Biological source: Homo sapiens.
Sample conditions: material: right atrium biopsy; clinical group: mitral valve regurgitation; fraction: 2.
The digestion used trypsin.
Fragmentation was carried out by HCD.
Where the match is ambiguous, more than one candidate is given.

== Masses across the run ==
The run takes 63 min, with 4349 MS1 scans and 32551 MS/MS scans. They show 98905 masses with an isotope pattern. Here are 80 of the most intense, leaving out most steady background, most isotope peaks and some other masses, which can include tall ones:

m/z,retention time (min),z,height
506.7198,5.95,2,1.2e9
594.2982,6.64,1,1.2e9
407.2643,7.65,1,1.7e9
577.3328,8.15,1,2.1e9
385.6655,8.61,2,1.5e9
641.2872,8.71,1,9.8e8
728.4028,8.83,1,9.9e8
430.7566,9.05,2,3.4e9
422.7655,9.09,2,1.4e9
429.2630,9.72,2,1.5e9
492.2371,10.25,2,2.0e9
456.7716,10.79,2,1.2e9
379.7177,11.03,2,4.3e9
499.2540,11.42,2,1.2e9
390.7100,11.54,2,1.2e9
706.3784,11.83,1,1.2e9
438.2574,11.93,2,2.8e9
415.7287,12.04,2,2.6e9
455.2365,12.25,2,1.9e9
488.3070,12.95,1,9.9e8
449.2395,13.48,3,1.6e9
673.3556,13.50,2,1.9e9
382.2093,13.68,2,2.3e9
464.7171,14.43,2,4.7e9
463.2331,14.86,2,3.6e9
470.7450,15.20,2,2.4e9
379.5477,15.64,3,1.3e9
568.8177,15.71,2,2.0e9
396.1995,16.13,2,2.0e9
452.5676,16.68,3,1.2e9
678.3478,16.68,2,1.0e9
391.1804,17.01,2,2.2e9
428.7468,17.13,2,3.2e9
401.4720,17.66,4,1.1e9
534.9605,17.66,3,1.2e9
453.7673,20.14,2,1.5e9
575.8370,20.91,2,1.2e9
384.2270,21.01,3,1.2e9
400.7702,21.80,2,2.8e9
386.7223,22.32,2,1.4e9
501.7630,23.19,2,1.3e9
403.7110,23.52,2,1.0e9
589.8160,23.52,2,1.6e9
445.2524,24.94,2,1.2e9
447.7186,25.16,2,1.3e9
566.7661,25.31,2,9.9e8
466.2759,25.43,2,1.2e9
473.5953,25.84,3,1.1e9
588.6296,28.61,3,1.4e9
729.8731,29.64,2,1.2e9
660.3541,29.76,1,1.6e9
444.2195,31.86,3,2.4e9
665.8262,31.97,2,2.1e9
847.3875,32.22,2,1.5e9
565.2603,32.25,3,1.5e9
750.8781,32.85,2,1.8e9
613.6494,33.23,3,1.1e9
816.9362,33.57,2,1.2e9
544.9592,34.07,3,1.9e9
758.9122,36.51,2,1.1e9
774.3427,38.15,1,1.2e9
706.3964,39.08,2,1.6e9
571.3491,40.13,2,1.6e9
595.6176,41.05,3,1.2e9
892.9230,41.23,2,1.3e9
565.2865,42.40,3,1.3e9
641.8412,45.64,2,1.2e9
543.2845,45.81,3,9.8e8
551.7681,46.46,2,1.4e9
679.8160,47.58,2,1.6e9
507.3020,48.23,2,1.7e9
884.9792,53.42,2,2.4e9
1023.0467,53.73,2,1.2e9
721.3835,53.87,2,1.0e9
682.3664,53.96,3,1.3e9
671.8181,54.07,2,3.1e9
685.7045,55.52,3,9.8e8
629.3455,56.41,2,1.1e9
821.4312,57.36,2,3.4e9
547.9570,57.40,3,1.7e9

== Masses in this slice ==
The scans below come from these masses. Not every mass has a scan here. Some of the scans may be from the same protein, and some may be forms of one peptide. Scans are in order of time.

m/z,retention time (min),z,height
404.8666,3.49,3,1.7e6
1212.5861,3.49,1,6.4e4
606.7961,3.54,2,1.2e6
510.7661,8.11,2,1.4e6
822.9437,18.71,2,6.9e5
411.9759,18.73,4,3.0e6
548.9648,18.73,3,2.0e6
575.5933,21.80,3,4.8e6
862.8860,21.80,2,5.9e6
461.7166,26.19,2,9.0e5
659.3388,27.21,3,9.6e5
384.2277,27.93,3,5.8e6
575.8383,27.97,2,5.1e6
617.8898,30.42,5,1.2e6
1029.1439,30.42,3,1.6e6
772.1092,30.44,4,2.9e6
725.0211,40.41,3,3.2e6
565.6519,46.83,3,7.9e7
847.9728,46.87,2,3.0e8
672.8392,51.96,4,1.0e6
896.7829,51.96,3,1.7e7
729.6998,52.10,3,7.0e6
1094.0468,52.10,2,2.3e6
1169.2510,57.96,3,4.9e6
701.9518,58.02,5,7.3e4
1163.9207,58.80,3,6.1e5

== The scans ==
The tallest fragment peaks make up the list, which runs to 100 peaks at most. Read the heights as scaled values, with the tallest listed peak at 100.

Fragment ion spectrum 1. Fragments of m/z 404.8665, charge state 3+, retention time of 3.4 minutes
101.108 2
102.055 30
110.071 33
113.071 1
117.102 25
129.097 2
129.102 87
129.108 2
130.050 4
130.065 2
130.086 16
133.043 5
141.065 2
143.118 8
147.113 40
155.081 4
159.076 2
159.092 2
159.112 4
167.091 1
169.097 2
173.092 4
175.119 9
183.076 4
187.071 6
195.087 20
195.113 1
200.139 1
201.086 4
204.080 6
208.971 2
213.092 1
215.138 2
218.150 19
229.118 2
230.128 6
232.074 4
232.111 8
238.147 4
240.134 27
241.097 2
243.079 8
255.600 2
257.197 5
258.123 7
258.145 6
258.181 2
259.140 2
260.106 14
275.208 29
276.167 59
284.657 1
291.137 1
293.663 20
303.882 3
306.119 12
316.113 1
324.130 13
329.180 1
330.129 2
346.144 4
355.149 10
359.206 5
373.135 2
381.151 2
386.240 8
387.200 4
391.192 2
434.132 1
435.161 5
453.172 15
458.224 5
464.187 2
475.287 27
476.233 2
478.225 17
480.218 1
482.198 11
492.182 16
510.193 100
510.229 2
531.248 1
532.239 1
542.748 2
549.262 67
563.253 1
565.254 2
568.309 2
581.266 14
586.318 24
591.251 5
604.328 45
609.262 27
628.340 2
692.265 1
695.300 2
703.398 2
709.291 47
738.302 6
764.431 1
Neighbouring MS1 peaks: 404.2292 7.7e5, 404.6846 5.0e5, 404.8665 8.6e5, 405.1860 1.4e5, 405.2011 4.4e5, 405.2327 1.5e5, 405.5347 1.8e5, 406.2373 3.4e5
Peak labels: y1 at 147.11; y2 at 275.21; y4 at 475.29; y4 2+ at 238.15; y5 at 604.33; y6 at 703.40; b2 at 195.09; b3 at 324.13; b4 at 453.17; b5 at 510.19; b5 2+ at 255.60; b6 at 609.26; b7 at 738.30; y1-H2O at 129.10; y1-NH3 at 130.09; y2-H2O at 257.20; y2-NH3 at 258.18; y3-H2O at 386.24; y5-H2O at 586.32; y5-H2O 2+ at 293.66; b3-H2O at 306.12; b4-H2O at 435.16; b5-H2O at 492.18; b6-H2O at 591.25; a2 at 167.09; a5 at 482.20; a6 at 581.27; internal GE-CO at 159.08; internal EA-CO at 173.09; internal EA-H2O at 183.08; internal GE at 187.07; internal EA at 201.09; internal VE at 229.12; internal EK-H2O at 240.13; internal EK at 258.15; internal GEE at 316.11; internal AEK at 329.18; internal EAE at 330.13; internal GEEG at 373.14; internal EAEK at 458.22; imm(K) at 101.11; imm(E) at 102.06; imm(H) at 110.07
Leading candidate: HGEEGVEAEKK, 0.99
From: Damage-control phosphatase ARMT1 (ARMT1, Q9H993)

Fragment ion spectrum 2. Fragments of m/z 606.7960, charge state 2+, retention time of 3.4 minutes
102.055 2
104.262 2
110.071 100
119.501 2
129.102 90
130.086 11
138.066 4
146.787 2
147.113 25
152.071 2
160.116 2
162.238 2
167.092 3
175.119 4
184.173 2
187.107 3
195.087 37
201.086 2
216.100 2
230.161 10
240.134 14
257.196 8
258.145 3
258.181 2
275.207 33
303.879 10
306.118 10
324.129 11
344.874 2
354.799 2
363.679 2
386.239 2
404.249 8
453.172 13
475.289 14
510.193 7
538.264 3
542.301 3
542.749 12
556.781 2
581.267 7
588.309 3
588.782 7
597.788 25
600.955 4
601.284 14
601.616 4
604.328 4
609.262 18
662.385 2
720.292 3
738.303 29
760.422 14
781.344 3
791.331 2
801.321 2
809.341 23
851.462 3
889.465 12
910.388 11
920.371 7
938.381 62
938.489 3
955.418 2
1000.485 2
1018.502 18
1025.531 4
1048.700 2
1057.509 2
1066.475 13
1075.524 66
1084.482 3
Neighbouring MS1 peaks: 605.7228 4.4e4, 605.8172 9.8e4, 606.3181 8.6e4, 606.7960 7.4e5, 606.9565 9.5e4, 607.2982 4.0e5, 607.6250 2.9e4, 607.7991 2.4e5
Same neutral mass as scan 1, at another charge and at about the same time. Shared peaks include that scan's b4, b5, b6, b7, y1, y2, y4 and y5.
Peak labels: y1 at 147.11; y2 at 275.21; y3 at 404.25; y4 at 475.29; y5 at 604.33; y7 at 760.42; y8 at 889.47; y9 at 1018.50; y10 at 1075.52; y10 2+ at 538.26; b2 at 195.09; b3 at 324.13; b4 at 453.17; b5 at 510.19; b6 at 609.26; b7 at 738.30; b8 at 809.34; b9 at 938.38; b10 at 1066.48; y1-H2O at 129.10; y1-NH3 at 130.09; y2-H2O at 257.20; y2-NH3 at 258.18; y3-H2O at 386.24; y9-H2O at 1000.49; y10-H2O at 1057.51; b3-H2O at 306.12; b7-H2O at 720.29; b8-H2O at 791.33; b9-H2O at 920.37; a2 at 167.09; a6 at 581.27; a8 at 781.34; a9 at 910.39; precursor-H2O 2+ at 597.79; internal EA at 201.09; internal EK-H2O at 240.13; internal EK at 258.15; imm(E) at 102.06; imm(H) at 110.07
Leading candidate: HGEEGVEAEKK, 0.99
From: Damage-control phosphatase ARMT1 (ARMT1, Q9H993)

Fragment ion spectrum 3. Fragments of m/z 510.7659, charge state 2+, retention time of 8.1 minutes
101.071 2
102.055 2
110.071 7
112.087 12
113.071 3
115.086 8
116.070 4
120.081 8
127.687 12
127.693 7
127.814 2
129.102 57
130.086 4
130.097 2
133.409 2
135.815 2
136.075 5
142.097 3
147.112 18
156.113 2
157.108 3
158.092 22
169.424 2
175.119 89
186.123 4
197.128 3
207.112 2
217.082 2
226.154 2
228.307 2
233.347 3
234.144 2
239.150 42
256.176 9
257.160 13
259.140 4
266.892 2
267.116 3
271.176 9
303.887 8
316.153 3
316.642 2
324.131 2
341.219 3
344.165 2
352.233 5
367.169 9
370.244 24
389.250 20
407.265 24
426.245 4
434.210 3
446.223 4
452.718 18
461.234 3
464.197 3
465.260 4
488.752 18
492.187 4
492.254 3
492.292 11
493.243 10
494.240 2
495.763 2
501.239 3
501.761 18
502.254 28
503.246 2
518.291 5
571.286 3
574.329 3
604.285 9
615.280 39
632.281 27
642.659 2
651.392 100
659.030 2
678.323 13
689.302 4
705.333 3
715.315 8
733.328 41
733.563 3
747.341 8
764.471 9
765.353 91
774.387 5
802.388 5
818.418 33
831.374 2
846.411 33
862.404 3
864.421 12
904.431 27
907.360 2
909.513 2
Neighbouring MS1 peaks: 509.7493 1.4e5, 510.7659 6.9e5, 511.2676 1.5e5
Peak labels: y1 at 175.12; y3 at 389.25; y4 at 518.29; y5 at 678.32; y6 at 765.35; y7 2+ at 461.23; b2 at 256.18; b5 at 632.28; b5 2+ at 316.64; b6 at 733.33; b6 2+ at 367.17; b7 at 846.41; y1-H2O at 157.11; y1-NH3 at 158.09; y2-NH3 at 271.18; y6-H2O at 747.34; y7-NH3 at 904.43; y7-NH3 2+ at 452.72; b2-NH3 at 239.15; b6-H2O at 715.32; a5 at 604.29; a6 at 705.33; a7 at 818.42; precursor-H2O 2+ at 501.76; precursor-NH3 2+ at 502.25; imm(E) at 102.06; imm(R-NH3) at 112.09
Leading candidate: VRSC(cam)ETLR, 0.99
From: 5-phosphohydroxy-L-lysine phospho-lyase (PHYKPL, Q8IUZ5)

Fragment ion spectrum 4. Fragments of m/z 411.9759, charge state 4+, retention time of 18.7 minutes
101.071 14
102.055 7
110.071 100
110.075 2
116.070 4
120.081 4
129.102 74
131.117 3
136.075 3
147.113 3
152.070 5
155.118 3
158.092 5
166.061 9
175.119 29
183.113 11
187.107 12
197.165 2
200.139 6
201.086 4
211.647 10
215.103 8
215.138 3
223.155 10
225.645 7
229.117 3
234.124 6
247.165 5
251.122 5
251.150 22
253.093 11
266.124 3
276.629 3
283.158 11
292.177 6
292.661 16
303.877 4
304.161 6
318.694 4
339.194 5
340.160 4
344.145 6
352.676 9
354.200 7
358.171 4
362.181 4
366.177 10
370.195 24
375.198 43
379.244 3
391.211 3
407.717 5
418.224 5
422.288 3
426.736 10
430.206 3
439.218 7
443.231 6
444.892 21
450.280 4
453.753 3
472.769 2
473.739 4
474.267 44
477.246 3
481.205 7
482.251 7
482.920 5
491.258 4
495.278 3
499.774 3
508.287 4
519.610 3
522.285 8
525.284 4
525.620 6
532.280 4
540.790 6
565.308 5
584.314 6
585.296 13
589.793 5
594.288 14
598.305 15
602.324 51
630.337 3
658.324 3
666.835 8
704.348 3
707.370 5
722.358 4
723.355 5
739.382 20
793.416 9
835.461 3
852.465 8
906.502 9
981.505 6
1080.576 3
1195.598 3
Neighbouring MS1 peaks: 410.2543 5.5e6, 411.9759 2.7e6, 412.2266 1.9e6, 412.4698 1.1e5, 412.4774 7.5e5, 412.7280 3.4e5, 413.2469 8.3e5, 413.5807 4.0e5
Peak labels: y1 at 175.12; y2 at 304.16; y3 at 375.20; y4 at 474.27; y5 at 602.32; y6 at 739.38; y6 2+ at 370.20; y7 at 852.47; y7 2+ at 426.74; y8 at 981.51; y8 2+ at 491.26; y9 at 1080.58; y9 2+ at 540.79; y10 at 1195.60; y10 2+ at 598.31; y11 2+ at 666.84; y11 3+ at 444.89; y13 3+ at 525.28; b2 at 200.14; b4 at 450.28; b4 2+ at 225.65; b5 at 565.31; b5 2+ at 283.16; b7 at 793.42; b8 at 906.50; b8 2+ at 453.75; b9 2+ at 522.29; b10 3+ at 391.21; y1-NH3 at 158.09; y3-NH3 at 358.17; y5-H2O at 584.31; y5-NH3 at 585.30; y5-H2O 2+ at 292.66; y6-NH3 at 722.36; y7-NH3 2+ at 418.22; y8-H2O 2+ at 482.25; y9-NH3 2+ at 532.28; y10-NH3 2+ at 589.79; y11-NH3 2+ at 658.32; b2-NH3 at 183.11; a4 at 422.29; precursor-NH3 4+ at 407.72; internal DV-CO at 187.11; internal AE at 201.09; internal DV at 215.10; internal LH-CO at 223.16; internal VE at 229.12; internal LH at 251.15; internal HD at 253.09; internal HQ at 266.12; internal DVE at 344.15; internal LHD at 366.18; internal KLH at 379.24; internal HDVE at 481.21; imm(Q) at 101.07; imm(E) at 102.06; imm(H) at 110.07; y13 3+ iso1 at 525.62
Leading candidate: AKLHDVELHQVAER, 0.99
From: Guanine nucleotide-binding protein subunit beta-5 (GNB5, O14775)

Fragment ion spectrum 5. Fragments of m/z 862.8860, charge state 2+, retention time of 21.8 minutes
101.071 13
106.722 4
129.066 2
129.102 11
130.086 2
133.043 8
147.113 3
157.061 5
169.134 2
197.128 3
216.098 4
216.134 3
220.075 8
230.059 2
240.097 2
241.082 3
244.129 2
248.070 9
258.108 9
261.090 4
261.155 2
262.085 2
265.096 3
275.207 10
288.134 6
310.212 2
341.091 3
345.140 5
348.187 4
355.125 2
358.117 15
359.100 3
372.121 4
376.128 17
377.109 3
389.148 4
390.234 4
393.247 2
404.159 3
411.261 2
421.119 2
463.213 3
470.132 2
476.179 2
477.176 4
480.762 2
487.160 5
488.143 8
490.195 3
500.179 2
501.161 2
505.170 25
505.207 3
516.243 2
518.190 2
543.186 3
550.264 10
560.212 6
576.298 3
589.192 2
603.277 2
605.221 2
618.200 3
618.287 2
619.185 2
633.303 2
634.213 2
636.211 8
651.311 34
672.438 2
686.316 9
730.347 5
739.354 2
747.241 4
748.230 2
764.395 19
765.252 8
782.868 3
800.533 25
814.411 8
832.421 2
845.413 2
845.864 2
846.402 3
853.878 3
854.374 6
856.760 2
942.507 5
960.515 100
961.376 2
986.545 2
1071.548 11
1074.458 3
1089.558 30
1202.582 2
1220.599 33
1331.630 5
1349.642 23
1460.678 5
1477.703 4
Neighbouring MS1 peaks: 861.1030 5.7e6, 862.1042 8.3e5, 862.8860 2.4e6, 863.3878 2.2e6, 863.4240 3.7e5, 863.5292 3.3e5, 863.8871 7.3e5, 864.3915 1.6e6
Peak labels: y1 at 147.11; y2 at 275.21; y3 at 390.23; y4 at 550.26; y5 at 651.31; y6 at 764.40; y8 at 960.52; y8 2+ at 480.76; y9 at 1089.56; y10 at 1220.60; y11 at 1349.64; y12 at 1477.70; y12 2+ at 739.35; y13 2+ at 782.87; b2 at 248.07; b3 at 376.13; b4 at 505.17; b5 at 636.21; b6 at 765.25; b8 at 961.38; b9 at 1074.46; y1-H2O at 129.10; y1-NH3 at 130.09; y5-H2O at 633.30; y8-H2O at 942.51; y9-H2O at 1071.55; y10-H2O at 1202.58; y11-H2O at 1331.63; y12-NH3 at 1460.68; y12-H2O 2+ at 730.35; b2-H2O at 230.06; b3-H2O at 358.12; b3-NH3 at 359.10; b4-H2O at 487.16; b4-NH3 at 488.14; b5-H2O at 618.20; b5-NH3 at 619.19; b6-H2O at 747.24; b6-NH3 at 748.23; a1 at 133.04; a2 at 220.08; a4 at 477.18; precursor-H2O 2+ at 853.88; precursor-NH3 2+ at 854.37; internal PV-CO at 169.13; internal PV at 197.13; internal SQ at 216.10; internal DK-CO at 216.13; internal QE-H2O at 240.10; internal DK at 244.13; internal QE at 258.11; internal EM at 261.09; internal TC(cam) at 262.09; internal PVI at 310.21; internal SQE at 345.14; internal TC(cam)D at 377.11; internal QEM at 389.15; internal C(cam)DK at 404.16; internal PVIT at 411.26; internal SQEM at 476.18; internal ITC(cam)D at 490.20; internal TC(cam)DK at 505.21; internal QEME at 518.19; internal PVITC(cam)D at 686.32; imm(Q) at 101.07
Leading candidate: C(cam)SQEMEPVITC(cam)DKK, 0.99
From: Epsilon-sarcoglycan (SGCE, O43556)

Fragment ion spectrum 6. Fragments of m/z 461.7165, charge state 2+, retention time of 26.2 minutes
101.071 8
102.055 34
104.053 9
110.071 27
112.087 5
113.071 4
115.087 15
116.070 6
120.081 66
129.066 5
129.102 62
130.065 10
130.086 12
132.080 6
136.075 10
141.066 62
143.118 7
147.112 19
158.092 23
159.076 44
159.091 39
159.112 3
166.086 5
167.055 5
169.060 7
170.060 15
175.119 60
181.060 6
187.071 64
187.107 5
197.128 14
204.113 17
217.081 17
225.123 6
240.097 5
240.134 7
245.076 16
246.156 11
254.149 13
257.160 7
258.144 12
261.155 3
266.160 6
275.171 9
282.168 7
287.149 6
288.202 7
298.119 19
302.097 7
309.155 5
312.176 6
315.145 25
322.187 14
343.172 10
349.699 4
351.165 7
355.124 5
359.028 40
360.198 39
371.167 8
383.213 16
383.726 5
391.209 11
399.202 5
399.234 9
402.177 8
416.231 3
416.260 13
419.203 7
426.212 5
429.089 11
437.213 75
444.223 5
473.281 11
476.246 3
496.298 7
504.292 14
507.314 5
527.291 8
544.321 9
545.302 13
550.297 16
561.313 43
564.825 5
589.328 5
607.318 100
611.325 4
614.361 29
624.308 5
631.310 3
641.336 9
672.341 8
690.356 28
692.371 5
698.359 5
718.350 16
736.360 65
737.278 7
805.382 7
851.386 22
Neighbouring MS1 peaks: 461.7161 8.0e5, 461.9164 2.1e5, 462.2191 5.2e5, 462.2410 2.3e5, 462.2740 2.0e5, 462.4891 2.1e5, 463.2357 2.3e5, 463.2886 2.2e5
Peak labels: y1 at 175.12; y2 at 322.19; y3 at 437.21; y4 at 550.30; y5 at 607.32; y6 at 736.36; y7 at 851.39; b2 at 187.07; y1-NH3 at 158.09; y3-H2O at 419.20; y6-H2O at 718.35; b2-H2O at 169.06; b4-H2O at 355.12; a2 at 159.08; internal DEG at 302.10; imm(E) at 102.06; imm(R-NH3) at 112.09; imm(F) at 120.08
Leading candidate: ADEGIS(fo)FR, 0.90
From: Peroxiredoxin-1 (PRDX1, Q06830)

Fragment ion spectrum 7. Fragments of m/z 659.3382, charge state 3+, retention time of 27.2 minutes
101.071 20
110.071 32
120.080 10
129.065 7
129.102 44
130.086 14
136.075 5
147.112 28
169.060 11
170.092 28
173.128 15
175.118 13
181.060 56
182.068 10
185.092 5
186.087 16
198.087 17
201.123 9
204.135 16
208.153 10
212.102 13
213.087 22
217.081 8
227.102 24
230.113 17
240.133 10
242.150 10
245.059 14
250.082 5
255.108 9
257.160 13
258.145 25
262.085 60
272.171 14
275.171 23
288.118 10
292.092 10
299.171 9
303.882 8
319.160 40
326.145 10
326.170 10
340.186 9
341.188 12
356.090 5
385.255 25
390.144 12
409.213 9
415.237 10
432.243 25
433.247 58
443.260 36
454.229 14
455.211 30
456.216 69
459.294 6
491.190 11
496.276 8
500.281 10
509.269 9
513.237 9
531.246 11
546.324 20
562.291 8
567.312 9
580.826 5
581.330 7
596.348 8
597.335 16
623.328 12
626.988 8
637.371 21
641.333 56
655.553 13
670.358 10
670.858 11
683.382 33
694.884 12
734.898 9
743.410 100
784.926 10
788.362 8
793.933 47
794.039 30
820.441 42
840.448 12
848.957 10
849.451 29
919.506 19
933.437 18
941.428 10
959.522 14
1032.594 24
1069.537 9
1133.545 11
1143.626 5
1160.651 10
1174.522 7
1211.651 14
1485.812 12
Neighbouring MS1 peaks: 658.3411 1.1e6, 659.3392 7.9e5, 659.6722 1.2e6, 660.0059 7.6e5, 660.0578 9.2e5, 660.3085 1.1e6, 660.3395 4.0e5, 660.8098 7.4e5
Peak labels: y1 at 147.11; y2 at 275.17; y4 at 459.29; y5 at 546.32; y6 at 683.38; y7 at 820.44; y8 at 919.51; y9 at 1032.59; y10 at 1160.65; y10 2+ at 580.83; y11 2+ at 637.37; y12 2+ at 694.88; y13 at 1485.81; y13 2+ at 743.41; y14 2+ at 793.93; b2 at 262.09; b3 at 390.14; b4 at 491.19; y1-H2O at 129.10; y1-NH3 at 130.09; y2-H2O at 257.16; y2-NH3 at 258.15; y10-NH3 at 1143.63; y13-NH3 2+ at 734.90; y14-H2O 2+ at 784.93; y15-H2O 2+ at 848.96; y15-NH3 2+ at 849.45; b2-CH4SO at 198.09; b2-NH3 at 245.06; b3-CH4SO at 326.15; internal PDI at 326.17; internal PDIQ at 454.23; internal PDIQL at 567.31; imm(Q) at 101.07; imm(H) at 110.07
Leading candidate: NM(ox)QTPDIQLVHHSAIQK, 0.99
From: Epsilon-sarcoglycan (SGCE, O43556)

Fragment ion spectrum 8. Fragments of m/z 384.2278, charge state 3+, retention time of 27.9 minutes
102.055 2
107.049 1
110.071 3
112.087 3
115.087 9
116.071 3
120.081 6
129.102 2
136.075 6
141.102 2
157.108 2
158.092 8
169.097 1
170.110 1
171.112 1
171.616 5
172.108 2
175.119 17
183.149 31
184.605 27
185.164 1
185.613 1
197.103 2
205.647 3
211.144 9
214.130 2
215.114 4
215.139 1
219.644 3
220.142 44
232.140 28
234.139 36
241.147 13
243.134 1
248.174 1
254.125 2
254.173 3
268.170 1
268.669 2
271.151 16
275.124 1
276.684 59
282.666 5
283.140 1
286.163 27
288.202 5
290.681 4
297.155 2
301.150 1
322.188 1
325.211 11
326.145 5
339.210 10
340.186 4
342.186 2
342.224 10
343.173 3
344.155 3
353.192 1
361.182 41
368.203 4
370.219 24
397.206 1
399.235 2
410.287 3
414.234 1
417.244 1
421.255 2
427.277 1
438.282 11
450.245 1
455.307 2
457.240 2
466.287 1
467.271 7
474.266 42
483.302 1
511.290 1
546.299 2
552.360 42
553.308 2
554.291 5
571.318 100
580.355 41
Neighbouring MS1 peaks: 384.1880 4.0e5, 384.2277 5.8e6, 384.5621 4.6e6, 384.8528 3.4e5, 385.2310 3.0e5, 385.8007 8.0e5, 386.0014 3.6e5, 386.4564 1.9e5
Peak labels: y1 at 175.12; y2 at 232.14; y3 at 361.18; y4 at 474.27; y5 at 571.32; y5 2+ at 286.16; b3 at 271.15; b4 at 370.22; b4 2+ at 185.61; b5 at 467.27; b5 2+ at 234.14; b6 at 580.36; b6 2+ at 290.68; b7 2+ at 339.21; y1-H2O at 157.11; y1-NH3 at 158.09; y2-H2O at 214.13; y2-NH3 at 215.11; y3-H2O at 343.17; y3-NH3 at 344.16; y4-NH3 at 457.24; y5-H2O at 553.31; y5-NH3 at 554.29; b3-NH3 at 254.13; b4-NH3 at 353.19; b5-NH3 at 450.25; a4 at 342.22; a6 at 552.36; internal PL-CO at 183.15; internal PL at 211.14; internal IE-CO at 215.14; internal IE at 243.13; internal PIE at 340.19; internal PIEG at 397.21; imm(E) at 102.06; imm(R-NH3) at 112.09
Leading candidate: GGRVPLPIEGR, 0.99
From: Alpha-sarcoglycan (SGCA, Q16586)

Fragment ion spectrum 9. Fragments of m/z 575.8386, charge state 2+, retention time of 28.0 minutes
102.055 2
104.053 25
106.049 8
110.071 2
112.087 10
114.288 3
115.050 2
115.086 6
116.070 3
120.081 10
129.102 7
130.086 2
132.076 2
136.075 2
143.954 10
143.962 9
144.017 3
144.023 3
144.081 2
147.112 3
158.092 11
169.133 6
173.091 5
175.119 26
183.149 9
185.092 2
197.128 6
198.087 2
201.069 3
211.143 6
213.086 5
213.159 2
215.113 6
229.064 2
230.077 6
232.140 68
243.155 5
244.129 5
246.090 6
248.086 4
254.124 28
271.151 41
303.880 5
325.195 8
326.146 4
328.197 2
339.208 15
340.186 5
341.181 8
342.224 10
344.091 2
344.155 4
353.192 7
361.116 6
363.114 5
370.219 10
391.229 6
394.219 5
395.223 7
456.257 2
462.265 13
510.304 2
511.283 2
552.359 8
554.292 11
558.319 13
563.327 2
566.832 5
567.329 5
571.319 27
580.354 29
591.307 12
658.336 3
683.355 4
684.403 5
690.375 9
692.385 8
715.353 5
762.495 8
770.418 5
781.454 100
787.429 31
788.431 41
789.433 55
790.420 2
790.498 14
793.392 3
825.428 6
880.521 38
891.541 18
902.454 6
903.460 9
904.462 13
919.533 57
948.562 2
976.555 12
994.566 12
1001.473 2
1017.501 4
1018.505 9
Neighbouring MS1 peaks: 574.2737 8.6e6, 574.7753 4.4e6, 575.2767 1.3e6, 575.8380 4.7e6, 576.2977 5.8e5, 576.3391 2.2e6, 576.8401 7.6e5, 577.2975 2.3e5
Same neutral mass as scan 8, at another charge and at about the same time. Recurring here: that scan's b3, b4, b6, b7 2+, y1, y2 and y5.
Peak labels: y1 at 175.12; y2 at 232.14; y5 at 571.32; y6 at 684.40; y7 at 781.45; y7 2+ at 391.23; y8 at 880.52; b2 at 115.05; b3 at 271.15; b4 at 370.22; b6 at 580.35; b7 2+ at 339.21; b8 at 790.50; b9 at 919.53; b10 at 976.56; y1-NH3 at 158.09; y2-NH3 at 215.11; y3-NH3 at 344.16; y4-H2O at 456.26; y5-NH3 at 554.29; y9-NH3 2+ at 510.30; b3-NH3 at 254.12; b4-NH3 at 353.19; b6-NH3 at 563.33; a3 at 243.16; a4 at 342.22; a6 at 552.36; a8 at 762.50; a9 at 891.54; a10 at 948.56; precursor-H2O 2+ at 566.83; precursor-NH3 2+ at 567.33; internal VP-CO at 169.13; internal PL-CO at 183.15; internal VP at 197.13; internal PL at 211.14; internal PIE at 340.19; imm(E) at 102.06; imm(R-NH3) at 112.09
Leading candidate: GGRVPLPIEGR, 0.99
From: Alpha-sarcoglycan (SGCA, Q16586)
Probable co-eluting peptide: MNDPVESSLR [z=2] - b2 at 246.09; b3 at 361.12; y4 at 462.27; y5 at 591.31; y6 at 690.38; y7 at 787.43; y8 at 902.45

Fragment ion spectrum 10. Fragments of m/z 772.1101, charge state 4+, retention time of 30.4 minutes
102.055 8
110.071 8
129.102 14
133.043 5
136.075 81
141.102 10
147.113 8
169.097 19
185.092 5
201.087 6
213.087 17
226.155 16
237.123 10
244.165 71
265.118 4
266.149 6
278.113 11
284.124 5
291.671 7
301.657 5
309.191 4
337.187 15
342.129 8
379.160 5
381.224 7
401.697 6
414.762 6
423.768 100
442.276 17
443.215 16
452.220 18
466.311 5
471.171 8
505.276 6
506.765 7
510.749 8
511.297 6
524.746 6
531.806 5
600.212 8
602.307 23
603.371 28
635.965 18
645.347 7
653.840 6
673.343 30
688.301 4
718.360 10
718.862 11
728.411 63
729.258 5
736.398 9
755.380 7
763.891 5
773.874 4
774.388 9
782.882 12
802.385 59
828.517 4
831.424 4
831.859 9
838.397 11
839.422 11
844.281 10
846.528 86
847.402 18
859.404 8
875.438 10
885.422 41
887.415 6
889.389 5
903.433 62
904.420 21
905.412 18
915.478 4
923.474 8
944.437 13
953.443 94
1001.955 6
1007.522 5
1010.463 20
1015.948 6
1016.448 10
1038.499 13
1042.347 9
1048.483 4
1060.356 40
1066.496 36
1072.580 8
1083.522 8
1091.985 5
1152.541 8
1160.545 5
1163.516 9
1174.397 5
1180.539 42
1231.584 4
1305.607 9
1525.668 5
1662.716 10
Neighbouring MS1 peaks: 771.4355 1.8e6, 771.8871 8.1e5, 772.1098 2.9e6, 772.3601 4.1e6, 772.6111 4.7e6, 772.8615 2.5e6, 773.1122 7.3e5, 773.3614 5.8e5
Peak labels: y1 at 147.11; y2 at 244.17; y3 at 381.22; y7 at 846.53; y7 2+ at 423.77; y9 2+ at 531.81; y11 2+ at 653.84; y12 2+ at 718.36; y13 2+ at 782.88; y14 2+ at 847.40; y16 2+ at 953.44; y16 3+ at 635.97; y17 2+ at 1010.46; b4 at 442.28; b5 at 602.31; b5 2+ at 301.66; b6 at 673.34; b7 at 802.39; b7 2+ at 401.70; b8 at 903.43; b8 2+ at 452.22; b9 at 1066.50; b10 at 1180.54; y1-H2O at 129.10; y2-H2O at 226.16; y13-H2O 2+ at 773.87; y14-H2O 2+ at 838.40; y16-H2O 2+ at 944.44; y17-NH3 2+ at 1001.96; b8-H2O at 885.42; b8-H2O 2+ at 443.22; b9-H2O at 1048.48; b9-H2O 2+ at 524.75; b10-NH3 at 1163.52; b12-NH3 2+ at 688.30; a6 at 645.35; a7 at 774.39; a8 at 875.44; a9 at 1038.50; a10 at 1152.54; internal PD-CO at 185.09; internal AE at 201.09; internal PD at 213.09; internal TY-CO at 237.12; internal TY at 265.12; internal YN at 278.11; internal PDE at 342.13; internal TYN at 379.16; internal PRVI at 466.31; internal PDEE at 471.17; internal PDEEE at 600.21; internal PRVIH at 603.37; internal PDEEEE at 729.26; imm(E) at 102.06; imm(H) at 110.07; imm(C(cam)) at 133.04; imm(Y) at 136.08; y12 2+ iso1 at 718.86
Leading candidate: RVSVC(cam)AETYNPDEEEEDTDPRVIHPK, 0.99
From: cAMP-dependent protein kinase type II-alpha regulatory subunit (PRKAR2A, P13861)

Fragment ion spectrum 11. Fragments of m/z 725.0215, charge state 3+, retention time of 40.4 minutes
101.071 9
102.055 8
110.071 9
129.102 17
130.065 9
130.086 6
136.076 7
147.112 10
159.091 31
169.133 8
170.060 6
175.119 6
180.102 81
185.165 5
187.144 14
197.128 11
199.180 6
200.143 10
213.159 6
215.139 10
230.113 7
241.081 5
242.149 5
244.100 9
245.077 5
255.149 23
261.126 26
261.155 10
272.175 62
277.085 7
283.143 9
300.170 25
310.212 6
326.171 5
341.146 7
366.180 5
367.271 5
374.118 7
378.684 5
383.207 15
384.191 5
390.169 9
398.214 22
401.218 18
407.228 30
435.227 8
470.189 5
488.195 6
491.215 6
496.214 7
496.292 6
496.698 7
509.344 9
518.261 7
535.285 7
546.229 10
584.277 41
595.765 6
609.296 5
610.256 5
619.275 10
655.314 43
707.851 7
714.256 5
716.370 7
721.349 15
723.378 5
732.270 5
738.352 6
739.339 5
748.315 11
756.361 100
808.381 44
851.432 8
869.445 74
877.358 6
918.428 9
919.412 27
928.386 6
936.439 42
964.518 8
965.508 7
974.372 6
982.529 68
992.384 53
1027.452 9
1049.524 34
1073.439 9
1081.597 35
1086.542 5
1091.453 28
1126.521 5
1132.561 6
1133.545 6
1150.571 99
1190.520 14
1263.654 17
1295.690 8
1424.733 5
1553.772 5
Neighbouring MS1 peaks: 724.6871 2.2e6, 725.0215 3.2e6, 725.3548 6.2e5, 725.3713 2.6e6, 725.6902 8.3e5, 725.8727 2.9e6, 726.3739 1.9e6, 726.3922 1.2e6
Peak labels: none made
Leading candidate: no reliable match
Part of the spectrum fits: WLTIQSGEQPYK [z=2] - y1 at 147.11; b2 at 300.17; b3 at 401.22; y3 at 407.23; y4 at 535.29; y6 at 721.35; y7 at 808.38; y8 at 936.44; y9 at 1049.52; y10 at 1150.57; y11 at 1263.65

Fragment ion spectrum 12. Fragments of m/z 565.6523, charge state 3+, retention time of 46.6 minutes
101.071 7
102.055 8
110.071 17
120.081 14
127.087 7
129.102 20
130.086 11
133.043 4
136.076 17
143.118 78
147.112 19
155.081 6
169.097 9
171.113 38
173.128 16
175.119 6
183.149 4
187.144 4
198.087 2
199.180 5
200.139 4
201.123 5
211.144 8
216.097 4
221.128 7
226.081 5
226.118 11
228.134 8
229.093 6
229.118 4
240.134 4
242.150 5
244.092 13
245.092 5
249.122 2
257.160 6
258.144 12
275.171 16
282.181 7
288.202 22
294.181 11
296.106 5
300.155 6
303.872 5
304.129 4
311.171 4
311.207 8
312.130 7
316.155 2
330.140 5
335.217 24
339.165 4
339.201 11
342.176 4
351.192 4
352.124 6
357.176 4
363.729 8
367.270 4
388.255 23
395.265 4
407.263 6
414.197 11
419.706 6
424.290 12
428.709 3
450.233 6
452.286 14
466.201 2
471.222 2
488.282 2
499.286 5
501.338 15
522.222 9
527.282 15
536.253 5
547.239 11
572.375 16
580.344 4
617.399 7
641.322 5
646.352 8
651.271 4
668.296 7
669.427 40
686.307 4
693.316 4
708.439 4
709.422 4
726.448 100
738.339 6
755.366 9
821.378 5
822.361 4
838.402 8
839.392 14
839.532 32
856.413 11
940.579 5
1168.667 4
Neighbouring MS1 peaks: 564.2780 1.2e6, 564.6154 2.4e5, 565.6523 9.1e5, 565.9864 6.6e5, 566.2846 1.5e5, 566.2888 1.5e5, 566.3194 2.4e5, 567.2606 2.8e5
Peak labels: y1 at 147.11; y2 at 275.17; y3 at 388.26; y4 at 501.34; y5 at 572.38; y6 at 669.43; y6 2+ at 335.22; y7 at 726.45; y7 2+ at 363.73; y8 at 839.53; y9 at 940.58; y11 at 1168.67; b2 at 171.11; b3 at 300.16; b4 at 414.20; b5 at 527.28; b6 at 641.32; b7 at 755.37; b8 at 856.41; y1-H2O at 129.10; y1-NH3 at 130.09; y2-H2O at 257.16; y2-NH3 at 258.14; y7-NH3 at 709.42; b7-NH3 at 738.34; b8-H2O at 838.40; b8-NH3 at 839.39; a2 at 143.12; a5 at 499.29; internal GP-CO at 127.09; internal GP at 155.08; internal PA at 169.10; internal NT-H2O at 198.09; internal NI-CO at 200.14; internal VE-CO at 201.12; internal NT at 216.10; internal EN-H2O at 226.08; internal GPA at 226.12; internal NI at 228.13; internal NN at 229.09; internal VE at 229.12; internal LQ at 242.15; internal EN at 244.09; internal PAL at 282.18; internal NNT-H2O at 312.13; internal NNT at 330.14; internal ENI-H2O at 339.17; internal LGPA at 339.20; internal NIN at 342.18; internal ENI at 357.18; internal PALL at 395.27; internal ENIN at 471.22; imm(Q) at 101.07; imm(E) at 102.06
Leading candidate: AVENINNTLGPALLQK, 0.99
From: Beta-enolase (ENO3, P13929)

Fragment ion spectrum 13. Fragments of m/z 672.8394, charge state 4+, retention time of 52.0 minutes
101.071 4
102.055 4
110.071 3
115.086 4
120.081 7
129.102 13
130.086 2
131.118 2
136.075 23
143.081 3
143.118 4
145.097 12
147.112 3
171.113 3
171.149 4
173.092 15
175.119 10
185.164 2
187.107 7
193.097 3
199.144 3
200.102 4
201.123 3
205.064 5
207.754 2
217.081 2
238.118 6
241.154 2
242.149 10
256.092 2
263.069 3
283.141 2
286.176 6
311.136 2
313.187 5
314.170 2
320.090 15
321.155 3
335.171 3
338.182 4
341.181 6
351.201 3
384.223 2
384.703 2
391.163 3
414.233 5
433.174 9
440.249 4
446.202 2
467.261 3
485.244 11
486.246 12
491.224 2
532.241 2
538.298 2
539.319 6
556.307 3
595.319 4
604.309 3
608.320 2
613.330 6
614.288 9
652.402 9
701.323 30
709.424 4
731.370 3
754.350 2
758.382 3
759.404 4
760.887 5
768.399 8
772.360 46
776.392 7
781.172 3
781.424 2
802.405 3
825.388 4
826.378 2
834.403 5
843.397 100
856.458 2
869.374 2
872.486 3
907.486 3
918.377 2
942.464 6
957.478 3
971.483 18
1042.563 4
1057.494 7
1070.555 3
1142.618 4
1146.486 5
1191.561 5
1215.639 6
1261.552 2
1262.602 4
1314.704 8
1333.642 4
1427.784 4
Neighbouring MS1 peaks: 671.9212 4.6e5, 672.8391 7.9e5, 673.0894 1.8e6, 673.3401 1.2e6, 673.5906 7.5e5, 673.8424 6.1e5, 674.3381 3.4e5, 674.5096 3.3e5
Peak labels: y1 at 175.12; y2 at 338.18; y3 at 485.24; y4 at 614.29; y5 at 701.32; y6 at 772.36; y7 at 843.40; y8 at 942.46; y9 at 1057.49; y11 at 1261.55; b2 at 173.09; b3 at 286.18; b4 at 414.23; b6 at 556.31; b7 at 613.33; b8 at 776.39; b12 at 1215.64; b12 2+ at 608.32; b13 at 1314.70; b14 at 1427.78; y2-NH3 at 321.16; y6-H2O at 754.35; y7-H2O at 825.39; y7-NH3 at 826.38; b5-H2O at 467.26; b6-H2O at 538.30; b7-H2O at 595.32; b8-H2O at 758.38; a2 at 145.10; internal AA-CO at 115.09; internal AA at 143.08; internal IG-CO at 143.12; internal IG at 171.11; internal VV-CO at 171.15; internal VV at 199.14; internal QA at 200.10; internal GM(ox) at 205.06; internal SE at 217.08; internal IQ at 242.15; internal M(ox)D at 263.07; internal FY at 311.14; internal AIQ at 313.19; internal GM(ox)D at 320.09; internal PDK at 341.18; internal AIQA at 384.22; internal IGM(ox)D at 433.17; internal PDKV at 440.25; internal PDKVV at 539.32; internal PDKVVI at 652.40; imm(Q) at 101.07; imm(E) at 102.06; imm(F) at 120.08; imm(Y) at 136.08
Leading candidate: TAIQAAGYPDKVVIGM(ox)DVAASEFYR, 0.99
From: Beta-enolase (ENO3, P13929)

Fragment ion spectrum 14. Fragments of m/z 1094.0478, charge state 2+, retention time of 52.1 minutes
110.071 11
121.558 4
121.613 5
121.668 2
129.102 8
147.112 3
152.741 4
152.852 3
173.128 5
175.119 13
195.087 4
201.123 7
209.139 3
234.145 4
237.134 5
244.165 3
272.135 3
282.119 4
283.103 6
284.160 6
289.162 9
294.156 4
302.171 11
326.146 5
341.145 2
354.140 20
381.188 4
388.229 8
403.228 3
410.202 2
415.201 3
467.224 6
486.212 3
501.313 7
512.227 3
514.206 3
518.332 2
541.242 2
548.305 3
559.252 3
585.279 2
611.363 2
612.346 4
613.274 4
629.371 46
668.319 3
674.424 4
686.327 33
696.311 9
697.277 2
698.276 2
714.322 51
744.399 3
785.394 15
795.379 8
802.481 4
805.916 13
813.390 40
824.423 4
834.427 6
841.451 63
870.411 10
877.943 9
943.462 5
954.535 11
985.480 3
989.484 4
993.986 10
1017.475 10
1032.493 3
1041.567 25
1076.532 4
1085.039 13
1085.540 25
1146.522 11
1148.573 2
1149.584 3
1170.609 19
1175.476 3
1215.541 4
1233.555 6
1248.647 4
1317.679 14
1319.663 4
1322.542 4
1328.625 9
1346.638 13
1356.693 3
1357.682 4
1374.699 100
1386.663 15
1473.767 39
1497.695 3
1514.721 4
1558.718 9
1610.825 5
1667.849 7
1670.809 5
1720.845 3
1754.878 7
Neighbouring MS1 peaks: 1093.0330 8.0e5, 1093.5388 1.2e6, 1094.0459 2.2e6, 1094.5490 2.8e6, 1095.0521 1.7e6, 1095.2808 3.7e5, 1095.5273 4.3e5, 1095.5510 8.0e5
Peak labels: y1 at 175.12; y2 at 289.16; y3 at 388.23; y4 at 501.31; y5 at 629.37; y6 at 744.40; y7 at 841.45; y8 at 954.54; y9 at 1041.57; y10 at 1170.61; y11 at 1317.68; y12 at 1374.70; y13 at 1473.77; y14 at 1610.83; y14 2+ at 805.92; y15 at 1667.85; y15 2+ at 834.43; y16 at 1754.88; y16 2+ at 877.94; y17 2+ at 943.46; y18 2+ at 993.99; b2 at 201.12; b3 at 302.17; b7 at 714.32; b8 at 813.39; b9 at 870.41; b10 at 1017.48; b11 at 1146.52; b12 at 1233.56; b13 at 1346.64; b15 at 1558.72; y2-NH3 at 272.14; y5-NH3 at 612.35; y7-NH3 at 824.42; y12-H2O at 1356.69; y12-NH3 at 1357.68; y18-NH3 2+ at 985.48; b3-H2O at 284.16; b4-H2O at 415.20; b6-H2O at 559.25; b7-H2O at 696.31; b8-H2O at 795.38; b12-H2O at 1215.54; b13-H2O at 1328.63; a2 at 173.13; a7 at 686.33; a8 at 785.39; a10 at 989.48; precursor-H2O 2+ at 1085.04; precursor-NH3 2+ at 1085.54; internal GH at 195.09; internal HV-CO at 209.14; internal HV at 237.13; internal SGH at 282.12; internal GHV at 294.16; internal PDQ at 341.15; internal SGHV at 381.19; imm(H) at 110.07
Leading candidate: SLTMSGHVGFESLPDQLVNR, 0.99
From: Septin-10 (SEPTIN10, Q9P0V9)

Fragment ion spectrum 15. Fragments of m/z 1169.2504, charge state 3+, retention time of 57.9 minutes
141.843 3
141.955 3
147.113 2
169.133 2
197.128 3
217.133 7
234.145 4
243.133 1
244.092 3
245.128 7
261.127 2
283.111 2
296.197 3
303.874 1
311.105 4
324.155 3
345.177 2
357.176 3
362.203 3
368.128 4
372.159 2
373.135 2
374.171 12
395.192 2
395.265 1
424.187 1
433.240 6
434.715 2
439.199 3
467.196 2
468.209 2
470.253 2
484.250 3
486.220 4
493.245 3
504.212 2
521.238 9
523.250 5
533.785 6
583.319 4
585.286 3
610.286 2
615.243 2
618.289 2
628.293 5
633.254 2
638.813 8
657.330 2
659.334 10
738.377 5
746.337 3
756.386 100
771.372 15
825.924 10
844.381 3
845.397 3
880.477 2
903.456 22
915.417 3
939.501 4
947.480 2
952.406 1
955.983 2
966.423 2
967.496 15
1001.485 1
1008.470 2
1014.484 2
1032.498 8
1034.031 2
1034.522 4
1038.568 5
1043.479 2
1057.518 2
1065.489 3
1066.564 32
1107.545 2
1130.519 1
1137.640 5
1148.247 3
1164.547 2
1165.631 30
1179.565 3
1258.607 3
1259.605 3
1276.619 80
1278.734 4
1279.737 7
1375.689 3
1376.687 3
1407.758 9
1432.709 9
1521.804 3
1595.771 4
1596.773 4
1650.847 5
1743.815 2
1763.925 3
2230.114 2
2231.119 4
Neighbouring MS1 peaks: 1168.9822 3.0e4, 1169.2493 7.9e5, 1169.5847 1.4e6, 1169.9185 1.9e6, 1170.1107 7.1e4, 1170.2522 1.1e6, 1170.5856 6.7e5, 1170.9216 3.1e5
Peak labels: y1 at 147.11; y2 at 234.15; y3 at 362.20; y4 at 433.24; y6 at 659.33; y7 at 756.39; y8 at 903.46; y9 at 1032.50; y10 at 1179.57; y11 at 1276.62; y11 2+ at 638.81; y12 at 1375.69; y13 at 1432.71; y14 at 1595.77; b6 at 657.33; b7 at 771.37; b8 2+ at 434.72; b9 at 967.50; b9 2+ at 484.25; b10 at 1066.56; b10 2+ at 533.79; b11 at 1165.63; b11 2+ at 583.32; b13 at 1407.76; b14 at 1521.80; b15 at 1650.85; b15 2+ at 825.92; b16 at 1763.93; b17 2+ at 955.98; b20 at 2230.11; y3-NH3 at 345.18; y7-H2O at 738.38; y9-H2O at 1014.48; y11-H2O at 1258.61; b19-NH3 2+ at 1057.52; a9 at 939.50; a10 at 1038.57; a11 at 1137.64; internal PV-CO at 169.13; internal PV at 197.13; internal PF-CO at 217.13; internal LE at 243.13; internal EN at 244.09; internal PF at 245.13; internal LM(ox) at 261.13; internal M(ox)Y-CO at 283.11; internal PVV at 296.20; internal M(ox)Y at 311.11; internal PPE at 324.16; internal LEN at 357.18; internal M(ox)YG at 368.13; internal ENE at 373.14; internal PFE at 374.17; internal PPEA at 395.19; internal PVVV at 395.27; internal LM(ox)Y at 424.19; internal M(ox)YGV at 467.20; internal LENE at 486.22; internal NELM(ox) at 504.21; internal PFEF at 521.24; internal PPEAQ at 523.25; internal PPEAQS at 610.29; internal PFEFP at 618.29; y11-H2O iso1 at 1259.61; y12 iso1 at 1376.69; y14 iso1 at 1596.77; b20 iso1 at 2231.12
Leading candidate: SAIRDNNPVVVLENELM(ox)YGVPFEFPPEAQSK, 0.99
From: Pyruvate dehydrogenase E1 component subunit beta, mitochondrial (PDHB, P11177)

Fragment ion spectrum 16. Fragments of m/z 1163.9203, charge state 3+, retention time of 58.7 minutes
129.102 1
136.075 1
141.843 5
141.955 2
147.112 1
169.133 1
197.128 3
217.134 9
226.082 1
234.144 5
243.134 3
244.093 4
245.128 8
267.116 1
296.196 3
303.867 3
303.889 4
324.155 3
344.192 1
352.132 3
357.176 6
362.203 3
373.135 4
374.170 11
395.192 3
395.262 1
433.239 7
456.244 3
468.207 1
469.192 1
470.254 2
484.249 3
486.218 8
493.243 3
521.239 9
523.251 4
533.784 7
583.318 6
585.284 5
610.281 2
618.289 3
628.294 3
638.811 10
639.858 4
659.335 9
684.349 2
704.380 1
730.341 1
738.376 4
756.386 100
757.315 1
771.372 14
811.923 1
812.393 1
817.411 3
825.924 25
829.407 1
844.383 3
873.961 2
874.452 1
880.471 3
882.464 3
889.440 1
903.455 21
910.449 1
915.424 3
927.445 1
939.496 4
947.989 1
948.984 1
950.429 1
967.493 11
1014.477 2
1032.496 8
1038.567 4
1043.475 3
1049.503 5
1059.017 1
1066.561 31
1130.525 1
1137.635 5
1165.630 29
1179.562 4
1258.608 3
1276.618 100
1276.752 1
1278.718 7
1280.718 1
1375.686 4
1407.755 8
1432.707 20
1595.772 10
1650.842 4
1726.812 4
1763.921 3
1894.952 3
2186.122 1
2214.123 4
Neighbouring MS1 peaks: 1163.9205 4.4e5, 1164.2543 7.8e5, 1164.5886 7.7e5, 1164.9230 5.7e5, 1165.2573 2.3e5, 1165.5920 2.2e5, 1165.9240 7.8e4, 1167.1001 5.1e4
Against scan 15, this peptide measures about 15.99 Da lighter. Shared peaks include that scan's y8, y9, y10, y11, y11 2+, y12, y13 and y14. Shifted by that mass, divided by the ion's charge: that scan's b17 2+ to 947.99, b20 to 2214.12.
Peak labels: y1 at 147.11; y2 at 234.14; y3 at 362.20; y4 at 433.24; y6 at 659.34; y7 at 756.39; y8 at 903.46; y9 at 1032.50; y10 at 1179.56; y11 at 1276.62; y11 2+ at 638.81; y12 at 1375.69; y13 at 1432.71; y14 at 1595.77; y15 at 1726.81; b7 at 771.37; b9 at 967.49; b9 2+ at 484.25; b10 at 1066.56; b10 2+ at 533.78; b11 at 1165.63; b11 2+ at 583.32; b12 at 1278.72; b12 2+ at 639.86; b13 at 1407.76; b13 2+ at 704.38; b15 at 1650.84; b15 2+ at 825.92; b16 at 1763.92; b16 2+ at 882.46; b17 at 1894.95; b17 2+ at 947.99; b20 at 2214.12; y1-H2O at 129.10; y3-H2O at 344.19; y7-H2O at 738.38; y9-H2O at 1014.48; y11-H2O at 1258.61; b15-NH3 2+ at 817.41; a9 at 939.50; a10 at 1038.57; a11 at 1137.64; a20 at 2186.12; internal PV-CO at 169.13; internal PV at 197.13; internal PF-CO at 217.13; internal EN-H2O at 226.08; internal LE at 243.13; internal EN at 244.09; internal PF at 245.13; internal PVV at 296.20; internal PPE at 324.16; internal MYG at 352.13; internal LEN at 357.18; internal ENE at 373.14; internal PFE at 374.17; internal PPEA at 395.19; internal PVVV at 395.26; internal VLEN at 456.24; internal LENE at 486.22; internal PFEF at 521.24; internal PPEAQ at 523.25; internal PPEAQS at 610.28; internal PFEFP at 618.29; imm(Y) at 136.08
Leading candidate: SAIRDNNPVVVLENELMYGVPFEFPPEAQSK, 0.99
From: Pyruvate dehydrogenase E1 component subunit beta, mitochondrial (PDHB, P11177)

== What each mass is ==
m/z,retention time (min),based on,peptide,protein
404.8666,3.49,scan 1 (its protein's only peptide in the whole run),HGEEGVEAEKK,ARMT1 (rests on one peptide)
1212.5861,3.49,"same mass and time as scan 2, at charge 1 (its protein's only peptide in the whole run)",HGEEGVEAEKK,ARMT1 (rests on one peptide)
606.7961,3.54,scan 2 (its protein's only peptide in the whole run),HGEEGVEAEKK,ARMT1 (rests on one peptide)
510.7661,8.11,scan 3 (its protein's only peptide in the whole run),VRSC(cam)ETLR,PHYKPL (rests on one peptide)
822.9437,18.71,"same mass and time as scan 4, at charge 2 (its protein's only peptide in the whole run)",AKLHDVELHQVAER,GNB5 (rests on one peptide)
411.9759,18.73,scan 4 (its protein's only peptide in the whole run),AKLHDVELHQVAER,GNB5 (rests on one peptide)
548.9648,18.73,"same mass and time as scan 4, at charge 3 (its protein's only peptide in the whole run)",AKLHDVELHQVAER,GNB5 (rests on one peptide)
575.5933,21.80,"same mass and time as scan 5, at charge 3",C(cam)SQEMEPVITC(cam)DKK,SGCE
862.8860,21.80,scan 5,C(cam)SQEMEPVITC(cam)DKK,SGCE
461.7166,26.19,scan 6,ADEGIS(fo)FR,PRDX1
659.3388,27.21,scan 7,NM(ox)QTPDIQLVHHSAIQK,SGCE
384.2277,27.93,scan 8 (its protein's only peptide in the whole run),GGRVPLPIEGR,SGCA (rests on one peptide)
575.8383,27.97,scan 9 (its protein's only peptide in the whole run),GGRVPLPIEGR,SGCA (rests on one peptide)
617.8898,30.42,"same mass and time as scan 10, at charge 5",RVSVC(cam)AETYNPDEEEEDTDPRVIHPK,PRKAR2A
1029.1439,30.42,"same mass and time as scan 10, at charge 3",RVSVC(cam)AETYNPDEEEEDTDPRVIHPK,PRKAR2A
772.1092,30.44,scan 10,RVSVC(cam)AETYNPDEEEEDTDPRVIHPK,PRKAR2A
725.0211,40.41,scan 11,unassigned,-
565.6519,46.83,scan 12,AVENINNTLGPALLQK,ENO3
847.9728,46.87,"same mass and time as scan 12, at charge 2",AVENINNTLGPALLQK,ENO3
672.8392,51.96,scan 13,TAIQAAGYPDKVVIGM(ox)DVAASEFYR,ENO3
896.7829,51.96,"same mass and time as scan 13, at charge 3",TAIQAAGYPDKVVIGM(ox)DVAASEFYR,ENO3
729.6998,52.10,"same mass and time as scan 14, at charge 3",SLTMSGHVGFESLPDQLVNR,SEPTIN10
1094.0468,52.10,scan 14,SLTMSGHVGFESLPDQLVNR,SEPTIN10
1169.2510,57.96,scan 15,SAIRDNNPVVVLENELM(ox)YGVPFEFPPEAQSK,PDHB
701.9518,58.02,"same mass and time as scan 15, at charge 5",SAIRDNNPVVVLENELM(ox)YGVPFEFPPEAQSK,PDHB
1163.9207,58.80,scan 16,SAIRDNNPVVVLENELMYGVPFEFPPEAQSK,PDHB

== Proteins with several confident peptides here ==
- Scans 5 and 7: 2 peptides of Epsilon-sarcoglycan (SGCE, O43556). These scans cover residues 248-261 and 350-366 of its 437 residues.
- Scans 12 and 13: 2 peptides of Beta-enolase (ENO3, P13929). These scans cover residues 65-80 and 229-253 of its 434 residues.